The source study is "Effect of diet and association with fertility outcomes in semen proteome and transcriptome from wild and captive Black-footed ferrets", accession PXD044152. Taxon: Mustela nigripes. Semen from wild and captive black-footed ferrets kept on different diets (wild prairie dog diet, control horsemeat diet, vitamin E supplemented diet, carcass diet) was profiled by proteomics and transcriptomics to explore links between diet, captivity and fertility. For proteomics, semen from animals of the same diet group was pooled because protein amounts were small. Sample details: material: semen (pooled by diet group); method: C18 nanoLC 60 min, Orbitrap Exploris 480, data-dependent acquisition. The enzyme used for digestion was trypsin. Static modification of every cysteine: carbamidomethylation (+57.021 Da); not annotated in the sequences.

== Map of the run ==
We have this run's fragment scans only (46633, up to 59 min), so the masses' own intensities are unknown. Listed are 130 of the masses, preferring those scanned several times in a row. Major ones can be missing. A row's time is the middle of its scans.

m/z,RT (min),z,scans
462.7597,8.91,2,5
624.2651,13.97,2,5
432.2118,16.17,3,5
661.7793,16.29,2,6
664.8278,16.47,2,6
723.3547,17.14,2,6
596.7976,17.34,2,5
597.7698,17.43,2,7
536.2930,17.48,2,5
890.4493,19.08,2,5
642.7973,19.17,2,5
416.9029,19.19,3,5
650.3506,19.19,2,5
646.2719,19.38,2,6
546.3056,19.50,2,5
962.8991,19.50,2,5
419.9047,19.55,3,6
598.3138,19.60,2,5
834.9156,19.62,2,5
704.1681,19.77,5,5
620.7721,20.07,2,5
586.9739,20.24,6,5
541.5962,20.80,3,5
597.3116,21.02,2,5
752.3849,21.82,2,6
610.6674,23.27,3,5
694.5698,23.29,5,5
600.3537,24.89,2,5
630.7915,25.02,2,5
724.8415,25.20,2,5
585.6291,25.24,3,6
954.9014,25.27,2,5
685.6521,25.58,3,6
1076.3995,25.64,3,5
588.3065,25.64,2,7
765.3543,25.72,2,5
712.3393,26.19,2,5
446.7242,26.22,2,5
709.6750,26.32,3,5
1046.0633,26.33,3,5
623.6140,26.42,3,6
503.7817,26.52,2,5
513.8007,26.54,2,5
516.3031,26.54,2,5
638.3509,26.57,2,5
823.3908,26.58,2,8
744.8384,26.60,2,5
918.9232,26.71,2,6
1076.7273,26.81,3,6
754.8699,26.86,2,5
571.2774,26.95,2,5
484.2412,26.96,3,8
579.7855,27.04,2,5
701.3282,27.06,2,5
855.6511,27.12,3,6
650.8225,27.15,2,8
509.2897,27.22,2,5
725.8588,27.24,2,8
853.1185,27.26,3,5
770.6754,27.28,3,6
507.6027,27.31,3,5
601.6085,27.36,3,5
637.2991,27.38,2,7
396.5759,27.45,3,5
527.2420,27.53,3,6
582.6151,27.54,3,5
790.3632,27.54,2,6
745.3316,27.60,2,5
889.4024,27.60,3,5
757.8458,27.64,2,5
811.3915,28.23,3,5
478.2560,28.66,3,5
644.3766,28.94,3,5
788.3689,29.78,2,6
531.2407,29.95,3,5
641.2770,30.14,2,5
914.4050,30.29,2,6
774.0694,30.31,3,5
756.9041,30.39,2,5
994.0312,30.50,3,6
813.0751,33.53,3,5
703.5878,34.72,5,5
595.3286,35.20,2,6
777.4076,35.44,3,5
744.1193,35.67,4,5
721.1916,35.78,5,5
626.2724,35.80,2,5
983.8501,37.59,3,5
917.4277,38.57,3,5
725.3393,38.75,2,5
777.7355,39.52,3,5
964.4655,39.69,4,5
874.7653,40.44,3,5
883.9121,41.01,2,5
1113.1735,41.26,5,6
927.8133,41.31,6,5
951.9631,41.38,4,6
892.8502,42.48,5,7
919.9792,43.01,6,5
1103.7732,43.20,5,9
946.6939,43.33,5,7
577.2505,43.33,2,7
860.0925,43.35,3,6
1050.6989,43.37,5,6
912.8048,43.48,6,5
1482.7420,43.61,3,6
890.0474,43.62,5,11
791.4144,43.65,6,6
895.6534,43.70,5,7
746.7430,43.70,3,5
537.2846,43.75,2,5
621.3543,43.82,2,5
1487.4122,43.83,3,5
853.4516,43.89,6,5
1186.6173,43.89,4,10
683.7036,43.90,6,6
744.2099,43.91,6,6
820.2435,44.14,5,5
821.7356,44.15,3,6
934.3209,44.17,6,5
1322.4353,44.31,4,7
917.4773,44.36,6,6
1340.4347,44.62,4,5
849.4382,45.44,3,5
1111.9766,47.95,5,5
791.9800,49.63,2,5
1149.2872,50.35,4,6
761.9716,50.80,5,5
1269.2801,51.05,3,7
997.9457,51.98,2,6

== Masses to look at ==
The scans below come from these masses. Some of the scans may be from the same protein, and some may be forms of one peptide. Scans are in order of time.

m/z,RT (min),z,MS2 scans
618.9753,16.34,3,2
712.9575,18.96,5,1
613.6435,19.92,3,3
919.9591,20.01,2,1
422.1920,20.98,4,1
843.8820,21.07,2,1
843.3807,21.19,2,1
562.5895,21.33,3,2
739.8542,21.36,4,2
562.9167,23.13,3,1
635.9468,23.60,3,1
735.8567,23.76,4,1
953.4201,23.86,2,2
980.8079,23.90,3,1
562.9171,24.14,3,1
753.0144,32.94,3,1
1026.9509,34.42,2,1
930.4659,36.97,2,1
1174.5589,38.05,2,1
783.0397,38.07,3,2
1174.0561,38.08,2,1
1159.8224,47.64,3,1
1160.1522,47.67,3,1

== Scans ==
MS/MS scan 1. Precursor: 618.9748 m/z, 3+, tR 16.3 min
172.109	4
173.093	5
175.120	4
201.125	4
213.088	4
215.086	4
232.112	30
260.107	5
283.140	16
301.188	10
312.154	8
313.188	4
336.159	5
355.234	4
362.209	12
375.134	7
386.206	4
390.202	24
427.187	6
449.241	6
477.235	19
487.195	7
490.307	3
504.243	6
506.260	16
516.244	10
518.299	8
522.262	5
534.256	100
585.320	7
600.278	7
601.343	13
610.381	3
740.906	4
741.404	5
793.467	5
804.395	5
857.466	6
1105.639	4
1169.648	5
ID: CVDPVDPSKPVM(+15.99)VNPGK 90%
Source protein: Antileukoproteinase isoform X1 (LOC101691378, A0A8U0SSS5, Mustela putorius)
Assigned peaks: a2 (232.11), b2 (260.11), y3 (301.19), b3 (375.13), y11²⁺ (585.32), y14²⁺ (740.91), y14²⁺ M+1 (741.40), y8 (857.47), y11-CH4SO (1105.64), y11 (1169.65)

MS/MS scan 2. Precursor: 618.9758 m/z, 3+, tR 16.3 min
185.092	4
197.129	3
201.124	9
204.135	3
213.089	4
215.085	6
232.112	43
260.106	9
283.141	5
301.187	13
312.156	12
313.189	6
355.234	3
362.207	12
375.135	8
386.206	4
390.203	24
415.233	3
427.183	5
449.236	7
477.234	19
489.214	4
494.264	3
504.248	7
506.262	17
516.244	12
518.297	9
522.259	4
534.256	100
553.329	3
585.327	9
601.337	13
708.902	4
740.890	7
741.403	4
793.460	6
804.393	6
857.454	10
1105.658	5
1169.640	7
The same precursor as scan 1 and at about the same time. Shared peaks include scan 1's b2, b3, y3, y8, y11, y11²⁺ and y14²⁺.
ID: CVDPVDPSKPVM(+15.99)VNPGK 90%
Source protein: Antileukoproteinase isoform X1 (LOC101691378, A0A8U0SSS5, Mustela putorius)
Assigned peaks: y2 (204.14), a2 (232.11), b2 (260.11), y3 (301.19), internal VDP (312.16), internal PSK (313.19), b3 (375.14), y4 (415.23), internal DPVD (427.18), y11²⁺ (585.33), y14-CH4SO²⁺ (708.90), y14²⁺ (740.89), y8-CH4SO (793.46), y8 (857.45), y11 (1169.64)

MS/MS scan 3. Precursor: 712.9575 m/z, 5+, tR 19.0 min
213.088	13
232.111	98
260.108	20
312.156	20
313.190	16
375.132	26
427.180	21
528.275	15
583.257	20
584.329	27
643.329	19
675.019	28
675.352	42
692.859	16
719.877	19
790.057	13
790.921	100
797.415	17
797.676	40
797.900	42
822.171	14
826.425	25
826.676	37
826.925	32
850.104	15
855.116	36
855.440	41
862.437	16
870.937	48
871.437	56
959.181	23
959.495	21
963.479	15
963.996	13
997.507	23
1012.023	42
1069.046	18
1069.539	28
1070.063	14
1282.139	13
ID: CVDPVDPSKPVMVNPGKCPVVTEQCKRPNPR 90%
Source protein: Antileukoproteinase isoform X1 (LOC101691378, A0A8U0SSS5, Mustela putorius)
Assigned peaks: internal DP (213.09), a2 (232.11), b2 (260.11), internal VDP (312.16), internal PSK (313.19), b3 (375.13), internal DPVD (427.18), y8²⁺ (528.28), y10²⁺ (643.33), y17³⁺ (675.02), y17³⁺ M+1 (675.35), y11²⁺ (692.86), y13²⁺ (790.92), y22³⁺ (855.12), y14-NH3²⁺ (862.44), y14²⁺ (870.94), y14²⁺ M+1 (871.44), y25³⁺ (959.18), y16²⁺ (963.48), y26³⁺ (997.51), y17²⁺ (1012.02), y18²⁺ (1069.05), y18²⁺ M+1 (1069.54), y22²⁺ (1282.14)

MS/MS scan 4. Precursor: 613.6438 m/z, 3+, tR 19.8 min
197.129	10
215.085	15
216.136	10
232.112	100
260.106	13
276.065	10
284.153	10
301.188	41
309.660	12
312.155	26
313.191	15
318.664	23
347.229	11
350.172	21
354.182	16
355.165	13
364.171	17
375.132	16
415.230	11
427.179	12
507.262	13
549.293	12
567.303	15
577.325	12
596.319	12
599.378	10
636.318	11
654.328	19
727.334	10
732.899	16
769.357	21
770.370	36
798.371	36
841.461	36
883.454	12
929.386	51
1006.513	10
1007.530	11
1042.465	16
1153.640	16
Compared with scan 1, the neutral mass is about 15.99 Da lighter. The peaks in common include that scan's b2, b3 and y3. Shifted by that mass, divided by the ion's charge: that scan's y8 to 841.46, y11 to 1153.64, y11²⁺ to 577.33, y14²⁺ to 732.90.
ID: CVDPVDPSKPVMVNPGK 90%
Source protein: Antileukoproteinase isoform X1 (LOC101691378, A0A8U0SSS5, Mustela putorius)
Assigned peaks: a2 (232.11), b2 (260.11), y3 (301.19), internal VDP (312.16), b3 (375.13), y4 (415.23), y11²⁺ (577.33), y14²⁺ (732.90), y8 (841.46), y11 (1153.64)
Further peaks fit a co-eluting peptide: RHTATCALCDFCSLK/3 at m/z 613.95, with y3 (347.23), y4 (507.26), b5 (567.30), y5 (654.33), b6 (727.33), y6 (769.36), b7 (798.37), y7 (929.39), y8 (1042.47)

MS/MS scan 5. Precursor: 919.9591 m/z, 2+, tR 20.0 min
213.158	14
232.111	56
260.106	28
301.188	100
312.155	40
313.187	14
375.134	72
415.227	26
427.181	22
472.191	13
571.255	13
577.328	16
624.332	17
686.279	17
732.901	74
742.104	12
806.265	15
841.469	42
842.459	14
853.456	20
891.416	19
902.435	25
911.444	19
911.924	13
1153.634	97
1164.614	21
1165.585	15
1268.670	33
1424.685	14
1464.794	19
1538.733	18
Same neutral mass as scan 4, in a different charge state and at about the same time. The peaks in common include scan 4's b2, b3, y3, y4, y8, y11, y11²⁺ and y14²⁺.
ID: CVDPVDPSKPVMVNPGK 99%
Source protein: Antileukoproteinase isoform X1 (LOC101691378, A0A8U0SSS5, Mustela putorius)
Assigned peaks: a2 (232.11), b2 (260.11), y3 (301.19), internal VDP (312.16), internal PSK (313.19), b3 (375.13), y4 (415.23), internal DPVD (427.18), b4 (472.19), b5 (571.26), y11²⁺ (577.33), internal PVDPSK (624.33), b6 (686.28), y14²⁺ (732.90), y8 (841.47), prec-NH3²⁺ (911.44), y11 (1153.63), y12 (1268.67), b13 (1424.69), y14 (1464.79), b14 (1538.73)

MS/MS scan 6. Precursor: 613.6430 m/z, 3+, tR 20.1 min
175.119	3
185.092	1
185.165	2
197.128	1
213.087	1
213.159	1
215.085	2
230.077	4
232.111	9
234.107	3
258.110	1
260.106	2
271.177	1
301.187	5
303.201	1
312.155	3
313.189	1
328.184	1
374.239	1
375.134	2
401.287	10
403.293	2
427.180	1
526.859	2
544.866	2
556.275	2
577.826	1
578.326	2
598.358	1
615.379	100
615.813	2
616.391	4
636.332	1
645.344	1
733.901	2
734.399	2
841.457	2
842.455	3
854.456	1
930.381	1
The same precursor as scan 4 and at about the same time. Recurring here: that scan's b2, b3, y3 and y8.
ID: CVDPVDPSKPVMVNPGK 90%
Source protein: Antileukoproteinase isoform X1 (LOC101691378, A0A8U0SSS5, Mustela putorius)
Assigned peaks: a2 (232.11), b2 (260.11), y3 (301.19), b3 (375.13), y6 (645.34), y8 (841.46)

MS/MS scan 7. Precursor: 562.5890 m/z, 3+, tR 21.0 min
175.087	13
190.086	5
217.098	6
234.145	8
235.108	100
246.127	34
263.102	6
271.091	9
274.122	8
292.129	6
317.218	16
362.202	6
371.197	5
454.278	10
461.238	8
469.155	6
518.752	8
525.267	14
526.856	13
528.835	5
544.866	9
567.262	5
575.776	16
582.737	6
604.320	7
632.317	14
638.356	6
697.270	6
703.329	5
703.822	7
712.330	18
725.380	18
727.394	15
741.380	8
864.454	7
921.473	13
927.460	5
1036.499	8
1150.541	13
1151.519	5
ID: DFCLNDGHCLHGLK 99%
Source protein: Antileukoproteinase isoform X1 (LOC101691378, A0A8U0SSS5, Mustela putorius)
Assigned peaks: a2 (235.11), internal CL-CO (246.13), b2 (263.10), internal CL (274.12), y3 (317.22), y4 (454.28), y8²⁺ (461.24), y9²⁺ (518.75), y10-NH3²⁺ (567.26), y10²⁺ (575.78), y11²⁺ (632.32), y12-H2O²⁺ (703.33), y12-NH3²⁺ (703.82), y12²⁺ (712.33), y6 (727.39), y7 (864.45), y8 (921.47), y9 (1036.50), y10 (1150.54)

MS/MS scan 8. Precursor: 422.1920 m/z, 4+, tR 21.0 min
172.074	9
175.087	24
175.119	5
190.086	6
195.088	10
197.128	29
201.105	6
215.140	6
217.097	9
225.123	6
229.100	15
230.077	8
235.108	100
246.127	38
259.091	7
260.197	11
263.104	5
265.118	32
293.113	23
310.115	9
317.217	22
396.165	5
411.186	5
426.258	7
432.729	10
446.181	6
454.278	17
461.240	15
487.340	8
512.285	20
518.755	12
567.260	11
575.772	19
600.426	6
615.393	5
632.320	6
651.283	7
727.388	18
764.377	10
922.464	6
The same neutral mass as scan 7, at another charge and at about the same time. The peaks in common include scan 7's b2, y3, y4, y6, y8²⁺, y9²⁺, y10²⁺ and y11²⁺.
ID: DFCLNDGHCLHGLK 99%
Source protein: Antileukoproteinase isoform X1 (LOC101691378, A0A8U0SSS5, Mustela putorius)
Assigned peaks: internal GH (195.09), internal ND (230.08), a2 (235.11), y2 (260.20), b2 (263.10), internal DGH (310.12), y3 (317.22), y7²⁺ (432.73), y4 (454.28), y8²⁺ (461.24), y9²⁺ (518.76), y10-NH3²⁺ (567.26), y10²⁺ (575.77), y11²⁺ (632.32), y6 (727.39)

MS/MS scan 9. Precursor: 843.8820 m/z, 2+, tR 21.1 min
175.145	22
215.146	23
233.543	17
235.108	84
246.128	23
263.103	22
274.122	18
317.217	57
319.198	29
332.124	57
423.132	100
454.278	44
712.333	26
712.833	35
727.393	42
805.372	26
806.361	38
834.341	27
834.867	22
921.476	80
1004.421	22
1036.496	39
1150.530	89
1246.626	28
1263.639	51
ID: DFCLNDGHCLHGLK isolated at M+1 99%
Source protein: Antileukoproteinase isoform X1 (LOC101691378, A0A8U0SSS5, Mustela putorius)
Assigned peaks: a2 (235.11), internal CL-CO (246.13), b2 (263.10), internal CL (274.12), y3 (317.22), b3 (423.13), y4 (454.28), y12²⁺ (712.33), y12²⁺ M+1 (712.83), y6 (727.39), prec-NH3²⁺ (834.87), y8 (921.48), y9 (1036.50), y10 (1150.53), y11 (1263.64)

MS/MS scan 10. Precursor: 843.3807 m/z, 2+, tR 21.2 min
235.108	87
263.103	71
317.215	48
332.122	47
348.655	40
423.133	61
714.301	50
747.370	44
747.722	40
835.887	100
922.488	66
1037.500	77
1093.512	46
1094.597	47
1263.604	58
ID: DFCLNDGHCLHGLK 60%
Source protein: Antileukoproteinase isoform X1 (LOC101691378, A0A8U0SSS5, Mustela putorius), if the peptide is right
Assigned peaks: a2 (235.11), b2 (263.10), y3 (317.22), b3 (423.13), y11 (1263.60)

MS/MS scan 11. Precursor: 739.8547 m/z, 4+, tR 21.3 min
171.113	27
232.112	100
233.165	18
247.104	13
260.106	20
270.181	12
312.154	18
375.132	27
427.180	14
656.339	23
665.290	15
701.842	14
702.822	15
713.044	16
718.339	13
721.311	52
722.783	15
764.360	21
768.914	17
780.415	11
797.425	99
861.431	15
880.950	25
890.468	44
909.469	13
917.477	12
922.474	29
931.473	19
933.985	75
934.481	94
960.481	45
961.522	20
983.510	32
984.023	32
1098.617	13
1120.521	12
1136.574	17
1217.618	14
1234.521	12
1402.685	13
Against scan 2, the neutral mass is about 1101.48 Da heavier. The peaks in common include that scan's b2 and b3. Shifted by that mass: that scan's y3 to 1402.69 (y12 here).
ID: CVDPVDPSKPVM(+15.99)VNPGKCPVVTEQCK 90%
Source protein: Antileukoproteinase isoform X1 (LOC101691378, A0A8U0SSS5, Mustela putorius)
Assigned peaks: a2 (232.11), b2 (260.11), internal VDP (312.15), b3 (375.13), internal DPVD (427.18), internal PSKPVM(+15.99) (656.34), y5 (665.29), y12²⁺ (701.84), y6 (764.36), y23³⁺ (861.43), y8 (960.48), y9 (1120.52), y12 (1402.69)

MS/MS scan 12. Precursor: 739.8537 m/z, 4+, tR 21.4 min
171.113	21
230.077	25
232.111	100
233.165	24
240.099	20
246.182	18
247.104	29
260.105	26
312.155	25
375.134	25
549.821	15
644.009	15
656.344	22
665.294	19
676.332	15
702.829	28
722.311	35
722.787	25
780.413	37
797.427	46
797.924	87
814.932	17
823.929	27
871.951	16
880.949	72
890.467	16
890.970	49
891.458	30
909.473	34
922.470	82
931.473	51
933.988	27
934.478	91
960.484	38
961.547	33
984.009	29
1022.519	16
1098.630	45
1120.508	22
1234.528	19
Same precursor as scan 11 and at about the same time. Shared peaks include scan 11's b2, b3, y5, y8 and y9.
ID: CVDPVDPSKPVM(+15.99)VNPGKCPVVTEQCK 55%
Source protein: Antileukoproteinase isoform X1 (LOC101691378, A0A8U0SSS5, Mustela putorius), if the peptide is right
Assigned peaks: a2 (232.11), b2 (260.11), b3 (375.13), y5 (665.29), y8 (960.48), y9 (1120.51)

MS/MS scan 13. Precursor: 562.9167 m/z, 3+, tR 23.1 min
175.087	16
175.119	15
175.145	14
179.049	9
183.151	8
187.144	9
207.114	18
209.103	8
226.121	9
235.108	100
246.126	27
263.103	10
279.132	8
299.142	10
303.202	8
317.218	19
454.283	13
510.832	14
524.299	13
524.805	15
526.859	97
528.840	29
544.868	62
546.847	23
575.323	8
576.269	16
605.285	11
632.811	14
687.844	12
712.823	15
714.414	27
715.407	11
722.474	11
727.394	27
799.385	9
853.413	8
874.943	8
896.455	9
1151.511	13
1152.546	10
Against scan 7, the neutral mass is about 0.98 Da heavier. The peaks in common include scan 7's b2, y3, y4 and y6. Moved by the same mass, divided by the ion's charge: scan 7's y10 to 1151.51, y10²⁺ to 576.27, y11²⁺ to 632.81, y12²⁺ to 712.82.
ID: DFCLN(+0.98)DGHCLHGLK 85%
Source protein: Antileukoproteinase isoform X1 (LOC101691378, A0A8U0SSS5, Mustela putorius)
Assigned peaks: a2 (235.11), b2 (263.10), y3 (317.22), y4 (454.28), y10²⁺ (576.27), y11²⁺ (632.81), y12²⁺ (712.82), y6 (727.39), y10 (1151.51)

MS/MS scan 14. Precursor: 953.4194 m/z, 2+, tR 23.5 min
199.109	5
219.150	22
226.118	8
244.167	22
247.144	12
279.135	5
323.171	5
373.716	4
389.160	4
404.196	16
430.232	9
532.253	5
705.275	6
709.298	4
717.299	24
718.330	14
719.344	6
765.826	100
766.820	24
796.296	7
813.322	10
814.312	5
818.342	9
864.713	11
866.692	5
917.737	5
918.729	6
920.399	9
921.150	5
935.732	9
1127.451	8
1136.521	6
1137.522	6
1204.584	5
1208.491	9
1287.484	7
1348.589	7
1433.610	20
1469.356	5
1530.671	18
ID: VFEPPQCQSDWQCPK 99%
Source protein: Antileukoproteinase isoform X1 (LOC101691378, A0A8U0SSS5, Mustela putorius)
Assigned peaks: a2 (219.15), internal PQ (226.12), y2 (244.17), b2 (247.14), internal PPQ (323.17), y3 (404.20), y4 (532.25), y11²⁺ (717.30), y5 (718.33), y12²⁺ (765.83), y7 (920.40), y9 (1208.49), y11 (1433.61), y12 (1530.67)

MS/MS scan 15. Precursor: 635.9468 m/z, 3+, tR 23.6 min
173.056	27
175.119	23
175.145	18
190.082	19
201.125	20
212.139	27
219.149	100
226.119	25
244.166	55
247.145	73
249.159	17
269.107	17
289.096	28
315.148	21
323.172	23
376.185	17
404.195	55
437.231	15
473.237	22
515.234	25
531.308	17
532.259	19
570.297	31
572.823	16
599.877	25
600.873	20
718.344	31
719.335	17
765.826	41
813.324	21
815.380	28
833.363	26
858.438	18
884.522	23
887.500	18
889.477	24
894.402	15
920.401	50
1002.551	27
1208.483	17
Same neutral mass as scan 14, in a different charge state and at about the same time. Shared peaks include that scan's b2, y2, y3, y4, y5, y7, y9 and y12²⁺.
ID: VFEPPQCQSDWQCPK 99%
Source protein: Antileukoproteinase isoform X1 (LOC101691378, A0A8U0SSS5, Mustela putorius)
Assigned peaks: a2 (219.15), internal PQ (226.12), y2 (244.17), b2 (247.15), internal QC (289.10), internal WQ (315.15), internal PPQ (323.17), b3 (376.19), y3 (404.20), b4 (473.24), y4-NH3 (515.23), y4 (532.26), b5 (570.30), y5 (718.34), y12²⁺ (765.83), y6 (833.36), y7 (920.40), y9 (1208.48)

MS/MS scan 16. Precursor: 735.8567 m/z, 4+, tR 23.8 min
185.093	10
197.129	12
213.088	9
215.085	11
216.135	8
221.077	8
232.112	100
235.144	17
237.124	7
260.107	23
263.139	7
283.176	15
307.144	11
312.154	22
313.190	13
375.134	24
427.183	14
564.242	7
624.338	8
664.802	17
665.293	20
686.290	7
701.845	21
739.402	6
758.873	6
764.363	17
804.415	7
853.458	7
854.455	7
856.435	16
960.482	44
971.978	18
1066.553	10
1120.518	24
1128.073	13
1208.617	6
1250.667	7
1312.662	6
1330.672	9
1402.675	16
Against scan 11, the neutral mass is about 15.99 Da lighter. Shared peaks include scan 11's b2, b3, y5, y6, y8, y9, y12 and y12²⁺.
ID: CVDPVDPSKPVMVNPGKCPVVTEQCK 90%
Source protein: Antileukoproteinase isoform X1 (LOC101691378, A0A8U0SSS5, Mustela putorius)
Assigned peaks: internal PS (185.09), internal PV (197.13), internal DP (213.09), internal SK (216.14), a2 (232.11), b2 (260.11), internal PGK (283.18), y2 (307.14), internal VDP (312.15), b3 (375.13), internal DPVD (427.18), y4 (564.24), internal PVDPSK (624.34), y5 (665.29), b6 (686.29), y12²⁺ (701.85), y13²⁺ (758.87), y6 (764.36), y8 (960.48), y17²⁺ (971.98), y9 (1120.52), y20²⁺ (1128.07), y12 (1402.68)

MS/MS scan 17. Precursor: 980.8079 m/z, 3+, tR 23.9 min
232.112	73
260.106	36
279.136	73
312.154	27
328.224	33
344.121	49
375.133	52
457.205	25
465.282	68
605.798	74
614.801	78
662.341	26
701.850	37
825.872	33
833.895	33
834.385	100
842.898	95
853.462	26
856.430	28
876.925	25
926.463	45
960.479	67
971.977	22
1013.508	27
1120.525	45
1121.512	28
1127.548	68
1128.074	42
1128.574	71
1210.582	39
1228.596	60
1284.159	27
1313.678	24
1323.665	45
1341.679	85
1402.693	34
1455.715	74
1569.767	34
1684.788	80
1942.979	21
Same neutral mass as scan 16, at another charge and at about the same time. The peaks in common include that scan's b2, b3, y8, y9, y12, y12²⁺, y17²⁺ and y20²⁺.
ID: CVDPVDPSKPVMVNPGKCPVVTEQCK 90%
Source protein: Antileukoproteinase isoform X1 (LOC101691378, A0A8U0SSS5, Mustela putorius)
Assigned peaks: a2 (232.11), b2 (260.11), internal VDP (312.15), b3 (375.13), y12²⁺ (701.85), y8 (960.48), y17²⁺ (971.98), y9 (1120.53), y20²⁺ (1128.07), y20²⁺ M+1 (1128.57), y12 (1402.69), y17 (1942.98)

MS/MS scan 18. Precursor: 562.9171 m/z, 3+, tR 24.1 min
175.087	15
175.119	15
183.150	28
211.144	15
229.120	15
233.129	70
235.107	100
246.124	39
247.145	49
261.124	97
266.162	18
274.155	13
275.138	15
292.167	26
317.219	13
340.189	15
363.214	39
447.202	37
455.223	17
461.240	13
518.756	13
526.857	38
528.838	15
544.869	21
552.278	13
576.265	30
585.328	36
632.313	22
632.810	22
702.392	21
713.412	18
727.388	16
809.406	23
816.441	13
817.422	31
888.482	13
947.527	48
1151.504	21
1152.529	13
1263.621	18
Same precursor as scan 13. Shared peaks include that scan's y3, y6, y10²⁺ and y11²⁺.
ID: DFCLN(+0.98)DGHCLHGLK 90%
Source protein: Antileukoproteinase isoform X1 (LOC101691378, A0A8U0SSS5, Mustela putorius)
Assigned peaks: a2 (235.11), y3 (317.22), y8²⁺ (461.24), y9²⁺ (518.76), y10²⁺ (576.27), y11²⁺ (632.81), y6 (727.39)

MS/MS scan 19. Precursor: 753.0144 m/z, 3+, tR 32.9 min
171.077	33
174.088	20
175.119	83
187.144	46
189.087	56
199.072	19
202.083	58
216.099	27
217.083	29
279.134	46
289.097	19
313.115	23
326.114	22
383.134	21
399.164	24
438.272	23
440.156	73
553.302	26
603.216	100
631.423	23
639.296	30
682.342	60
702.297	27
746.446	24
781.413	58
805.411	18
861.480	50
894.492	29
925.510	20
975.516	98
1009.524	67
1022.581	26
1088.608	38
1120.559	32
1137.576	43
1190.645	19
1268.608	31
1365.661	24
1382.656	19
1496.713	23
ID: TSQNSELNNMQDLVEDYKK isolated at M+1 90%
Source protein: Keratin, type II cytoskeletal 2 epidermal (KRT2, P35908, Homo sapiens) (or a close relative), a common contaminant
Assigned peaks: b2-H2O (171.08), b2 (189.09), y3 (438.27), y4 (553.30), y5 (682.34), y6 (781.41), y13²⁺ (805.41), y7 (894.49), y8 (1009.52), y9-NH3 (1120.56), y9 (1137.58), y10 (1268.61), y11-NH3 (1365.66), y11 (1382.66), y12 (1496.71)

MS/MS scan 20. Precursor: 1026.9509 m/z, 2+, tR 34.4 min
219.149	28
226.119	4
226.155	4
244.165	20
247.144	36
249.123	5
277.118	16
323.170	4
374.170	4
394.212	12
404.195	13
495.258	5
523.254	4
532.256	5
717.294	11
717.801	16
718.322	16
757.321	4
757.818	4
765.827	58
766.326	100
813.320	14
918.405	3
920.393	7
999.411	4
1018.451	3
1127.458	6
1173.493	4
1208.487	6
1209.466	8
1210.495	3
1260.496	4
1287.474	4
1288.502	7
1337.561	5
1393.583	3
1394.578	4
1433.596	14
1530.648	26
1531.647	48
Compared with scan 14, the neutral mass is about 147.06 Da heavier. Shared peaks include that scan's y3, y4, y7, y9, y11, y11²⁺, y12 and y12²⁺. Moved by the same mass: scan 14's b2 to 394.21 (b3 here).
ID: FVFEPPQCQSDWQCPK 99%
Source protein: Antileukoproteinase isoform X1 (LOC101691378, A0A8U0SSS5, Mustela putorius)
Assigned peaks: a2 (219.15), internal PQ (226.12), y2-H2O (226.16), y2 (244.17), b2 (247.14), internal FE-CO (249.12), internal FE (277.12), internal PPQ (323.17), internal FEP (374.17), b3 (394.21), y3 (404.20), a4 (495.26), b4 (523.25), y4 (532.26), y11²⁺ (717.29), y11²⁺ M+1 (717.80), y12-NH3²⁺ (757.32), y12-NH3²⁺ M+1 (757.82), y12²⁺ (765.83), y12²⁺ M+1 (766.33), y7 (920.39), y9 (1208.49), y11 (1433.60), y12 (1530.65), y12 M+1 (1531.65)

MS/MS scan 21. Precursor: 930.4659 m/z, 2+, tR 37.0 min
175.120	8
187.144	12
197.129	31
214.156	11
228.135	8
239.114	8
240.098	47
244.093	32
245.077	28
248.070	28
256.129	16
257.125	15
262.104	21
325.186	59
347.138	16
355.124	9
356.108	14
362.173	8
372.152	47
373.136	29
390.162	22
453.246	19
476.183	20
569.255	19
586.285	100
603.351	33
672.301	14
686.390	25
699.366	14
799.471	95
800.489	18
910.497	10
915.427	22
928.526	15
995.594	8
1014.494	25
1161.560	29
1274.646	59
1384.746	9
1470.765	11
ID: SCVEPVKDVFLPVQQD 99%
Source protein: Antileukoproteinase isoform X1 (LOC101691378, A0A8U0SSS5, Mustela putorius)
Assigned peaks: internal PV (197.13), internal VQ (228.14), y2-H2O (244.09), y2-NH3 (245.08), b2 (248.07), internal QQ (257.13), y2 (262.10), internal PVQ (325.19), b3 (347.14), internal DVF (362.17), y3-H2O (372.15), y3-NH3 (373.14), y3 (390.16), internal PVQQ (453.25), b4 (476.18), y5-NH3 (569.26), y5 (586.29), b6 (672.30), internal PVKDVF (686.39), y6 (699.37), b8 (915.43), b9 (1014.49), b10 (1161.56), b11 (1274.65), y12 (1384.75), b13 (1470.77)

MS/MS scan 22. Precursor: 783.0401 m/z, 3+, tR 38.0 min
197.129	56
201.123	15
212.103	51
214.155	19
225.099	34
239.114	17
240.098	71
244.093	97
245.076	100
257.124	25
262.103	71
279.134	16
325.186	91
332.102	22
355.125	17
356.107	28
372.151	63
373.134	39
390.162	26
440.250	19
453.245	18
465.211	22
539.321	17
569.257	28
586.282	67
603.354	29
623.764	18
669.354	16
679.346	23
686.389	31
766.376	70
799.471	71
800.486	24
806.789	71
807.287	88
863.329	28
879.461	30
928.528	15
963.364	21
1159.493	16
Relative to scan 21, this peptide measures about 487.18 Da heavier. Shared peaks include scan 21's y2, y3 and y5. Shifted by that mass: that scan's b4 to 963.36 (b9 here), b6 to 1159.49 (b11 here).
ID: GVCGNSCVEPVKDVFLPVQQD 90%
Source protein: Antileukoproteinase isoform X1 (LOC101691378, A0A8U0SSS5, Mustela putorius)
Assigned peaks: y2-H2O (244.09), y2-NH3 (245.08), y2 (262.10), internal PVQ (325.19), internal CGN (332.10), y3-H2O (372.15), y3-NH3 (373.13), y3 (390.16), internal PVKD (440.25), internal PVQQ (453.25), internal PVKDV (539.32), y5-NH3 (569.26), y5 (586.28), internal PVKDVF (686.39), b9 (963.36), b11 (1159.49)
Further peaks fit a co-eluting peptide: SHSENICHEDCQDLLSPNLLSTISCAK/4 at m/z 782.86, with b2 (225.10), y4 (465.21), y6 (679.35), y7 (766.38), y8 (879.46)

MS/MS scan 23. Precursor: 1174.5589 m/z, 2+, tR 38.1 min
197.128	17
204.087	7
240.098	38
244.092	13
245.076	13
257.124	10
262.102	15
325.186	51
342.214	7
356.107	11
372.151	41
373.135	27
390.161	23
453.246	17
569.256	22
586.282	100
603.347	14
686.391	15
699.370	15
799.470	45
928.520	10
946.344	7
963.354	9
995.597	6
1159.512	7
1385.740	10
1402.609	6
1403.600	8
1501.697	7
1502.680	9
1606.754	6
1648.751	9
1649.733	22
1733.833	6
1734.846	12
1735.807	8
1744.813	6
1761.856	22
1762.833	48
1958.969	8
ID: GVCGNSCVEPVKDVFLPVQQD isolated at M+1 90%
Source protein: Antileukoproteinase isoform X1 (LOC101691378, A0A8U0SSS5, Mustela putorius)
Assigned peaks: internal PV (197.13), y2-H2O (244.09), y2-NH3 (245.08), internal QQ (257.12), y2 (262.10), internal PVQ (325.19), y3-H2O (372.15), y3-NH3 (373.14), y3 (390.16), internal PVQQ (453.25), y5-NH3 (569.26), y5 (586.28), internal PVKDVF (686.39), y6 (699.37), b9-NH3 (946.34), b9 (963.35), b13 (1402.61), b13 M+1 (1403.60), b14 (1501.70), b15 (1648.75), a16 (1733.83), a16 M+1 (1734.85), b16-NH3 (1744.81), b16 (1761.86)

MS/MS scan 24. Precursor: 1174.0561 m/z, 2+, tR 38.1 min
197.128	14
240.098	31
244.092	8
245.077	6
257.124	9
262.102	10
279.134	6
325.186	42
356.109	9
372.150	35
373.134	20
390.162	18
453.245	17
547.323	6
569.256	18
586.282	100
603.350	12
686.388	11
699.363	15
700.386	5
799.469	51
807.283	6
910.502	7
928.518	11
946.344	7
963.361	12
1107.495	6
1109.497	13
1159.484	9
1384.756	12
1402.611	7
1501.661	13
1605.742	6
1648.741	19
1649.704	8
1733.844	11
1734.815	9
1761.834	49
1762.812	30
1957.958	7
Same neutral mass as scan 22, at another charge and at about the same time. The peaks in common include that scan's b9, b11, y2, y3 and y5.
ID: GVCGNSCVEPVKDVFLPVQQD 90%
Source protein: Antileukoproteinase isoform X1 (LOC101691378, A0A8U0SSS5, Mustela putorius)
Assigned peaks: internal PV (197.13), y2-H2O (244.09), y2-NH3 (245.08), internal QQ (257.12), y2 (262.10), internal PVQ (325.19), y3-H2O (372.15), y3-NH3 (373.13), y3 (390.16), internal PVQQ (453.25), y5-NH3 (569.26), y5 (586.28), internal PVKDVF (686.39), y6 (699.36), b9-NH3 (946.34), b9 (963.36), b11 (1159.48), y12 (1384.76), b13 (1402.61), b14 (1501.66), b15 (1648.74), b16 (1761.83), b18 (1957.96)

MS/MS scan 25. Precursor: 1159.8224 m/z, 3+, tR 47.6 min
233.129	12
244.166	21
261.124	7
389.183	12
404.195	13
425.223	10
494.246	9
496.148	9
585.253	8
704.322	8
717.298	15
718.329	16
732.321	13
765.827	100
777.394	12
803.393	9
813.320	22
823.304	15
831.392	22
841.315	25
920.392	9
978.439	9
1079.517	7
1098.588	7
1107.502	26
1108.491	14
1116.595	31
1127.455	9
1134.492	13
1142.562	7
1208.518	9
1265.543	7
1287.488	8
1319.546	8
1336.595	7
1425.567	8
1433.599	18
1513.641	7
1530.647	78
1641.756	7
Against scan 20, the neutral mass is about 1424.56 Da heavier. Recurring here: scan 20's y2, y3, y7, y11, y11²⁺, y12 and y12²⁺.
ID: YGDCPFTPPVMCFVFEPPQCQSDWQCPK 90%
Source protein: Antileukoproteinase isoform X1 (LOC101691378, A0A8U0SSS5, Mustela putorius)
Assigned peaks: y2 (244.17), y3 (404.20), internal PPVM (425.22), b4 (496.15), internal PPVMC (585.25), y11²⁺ (717.30), y5 (718.33), internal PPVMCF (732.32), y12²⁺ (765.83), a7 (813.32), b7-H2O (823.30), b7 (841.32), y7 (920.39), b10 (1134.49), b11 (1265.54), b12 (1425.57), y11 (1433.60), y12-NH3 (1513.64), y12 (1530.65)

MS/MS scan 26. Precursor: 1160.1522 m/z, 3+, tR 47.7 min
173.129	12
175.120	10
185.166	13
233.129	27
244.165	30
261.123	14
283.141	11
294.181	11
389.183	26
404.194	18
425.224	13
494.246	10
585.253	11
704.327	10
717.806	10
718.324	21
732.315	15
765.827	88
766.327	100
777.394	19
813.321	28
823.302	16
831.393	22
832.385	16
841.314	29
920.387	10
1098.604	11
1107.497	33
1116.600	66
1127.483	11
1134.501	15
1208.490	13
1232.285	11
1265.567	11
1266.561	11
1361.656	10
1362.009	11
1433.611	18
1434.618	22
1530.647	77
ID: YGDCPFTPPVMCFVFEPPQCQSDWQCPK isolated at M+1 90%
Source protein: Antileukoproteinase isoform X1 (LOC101691378, A0A8U0SSS5, Mustela putorius)
Assigned peaks: y2 (244.17), internal PPV (294.18), y3 (404.19), internal PPVM (425.22), internal PPVMC (585.25), y5 (718.32), internal PPVMCF (732.32), y12²⁺ (765.83), y12²⁺ M+1 (766.33), a7 (813.32), b7-H2O (823.30), b7 (841.31), y7 (920.39), b10 (1134.50), y9 (1208.49), y11 (1433.61), y23-NH3²⁺ (1434.62), y12 (1530.65)

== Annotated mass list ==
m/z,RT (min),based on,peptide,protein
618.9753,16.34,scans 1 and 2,CVDPVDPSKPVM(+15.99)VNPGK,Antileukoproteinase isoform X1 (A0A8U0SSS5)
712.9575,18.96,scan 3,CVDPVDPSKPVMVNPGKCPVVTEQCKRPNPR,Antileukoproteinase isoform X1 (A0A8U0SSS5)
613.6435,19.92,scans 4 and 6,CVDPVDPSKPVMVNPGK,Antileukoproteinase isoform X1 (A0A8U0SSS5)
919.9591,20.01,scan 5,CVDPVDPSKPVMVNPGK,Antileukoproteinase isoform X1 (A0A8U0SSS5)
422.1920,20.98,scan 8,DFCLNDGHCLHGLK,Antileukoproteinase isoform X1 (A0A8U0SSS5)
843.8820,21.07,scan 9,DFCLNDGHCLHGLK isolated at M+1,Antileukoproteinase isoform X1 (A0A8U0SSS5)
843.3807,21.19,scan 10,DFCLNDGHCLHGLK (uncertain),"Antileukoproteinase isoform X1 (A0A8U0SSS5), if the peptide is right"
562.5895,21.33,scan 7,DFCLNDGHCLHGLK,Antileukoproteinase isoform X1 (A0A8U0SSS5)
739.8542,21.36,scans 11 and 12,CVDPVDPSKPVM(+15.99)VNPGKCPVVTEQCK,Antileukoproteinase isoform X1 (A0A8U0SSS5)
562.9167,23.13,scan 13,DFCLN(+0.98)DGHCLHGLK,Antileukoproteinase isoform X1 (A0A8U0SSS5)
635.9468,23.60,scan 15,VFEPPQCQSDWQCPK,Antileukoproteinase isoform X1 (A0A8U0SSS5)
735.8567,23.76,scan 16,CVDPVDPSKPVMVNPGKCPVVTEQCK,Antileukoproteinase isoform X1 (A0A8U0SSS5)
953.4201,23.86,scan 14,VFEPPQCQSDWQCPK,Antileukoproteinase isoform X1 (A0A8U0SSS5)
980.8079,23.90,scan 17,CVDPVDPSKPVMVNPGKCPVVTEQCK,Antileukoproteinase isoform X1 (A0A8U0SSS5)
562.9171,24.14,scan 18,DFCLN(+0.98)DGHCLHGLK,Antileukoproteinase isoform X1 (A0A8U0SSS5)
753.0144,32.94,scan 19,TSQNSELNNMQDLVEDYKK isolated at M+1,"KRT2 of Homo sapiens (or a close relative), a contaminant"
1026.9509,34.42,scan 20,FVFEPPQCQSDWQCPK,Antileukoproteinase isoform X1 (A0A8U0SSS5)
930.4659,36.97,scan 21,SCVEPVKDVFLPVQQD,Antileukoproteinase isoform X1 (A0A8U0SSS5)
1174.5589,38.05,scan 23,GVCGNSCVEPVKDVFLPVQQD isolated at M+1,Antileukoproteinase isoform X1 (A0A8U0SSS5)
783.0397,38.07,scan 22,GVCGNSCVEPVKDVFLPVQQD,Antileukoproteinase isoform X1 (A0A8U0SSS5)
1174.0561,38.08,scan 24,GVCGNSCVEPVKDVFLPVQQD,Antileukoproteinase isoform X1 (A0A8U0SSS5)
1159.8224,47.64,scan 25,YGDCPFTPPVMCFVFEPPQCQSDWQCPK,Antileukoproteinase isoform X1 (A0A8U0SSS5)
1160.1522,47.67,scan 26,YGDCPFTPPVMCFVFEPPQCQSDWQCPK isolated at M+1,Antileukoproteinase isoform X1 (A0A8U0SSS5)

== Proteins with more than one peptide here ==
- Scans 1, 2, 3, 4, 5, 6, 7, 8, 9, 11, 13, 14, 15, 16, 17, 18, 20, 21, 22, 23, 24, 25 and 26: 9 peptides of Antileukoproteinase isoform X1 (LOC101691378, A0A8U0SSS5, Mustela putorius). These scans cover residues 43-70, 83-127 and 131-151 of its 151 residues. Scans 10 and 12 may belong here too.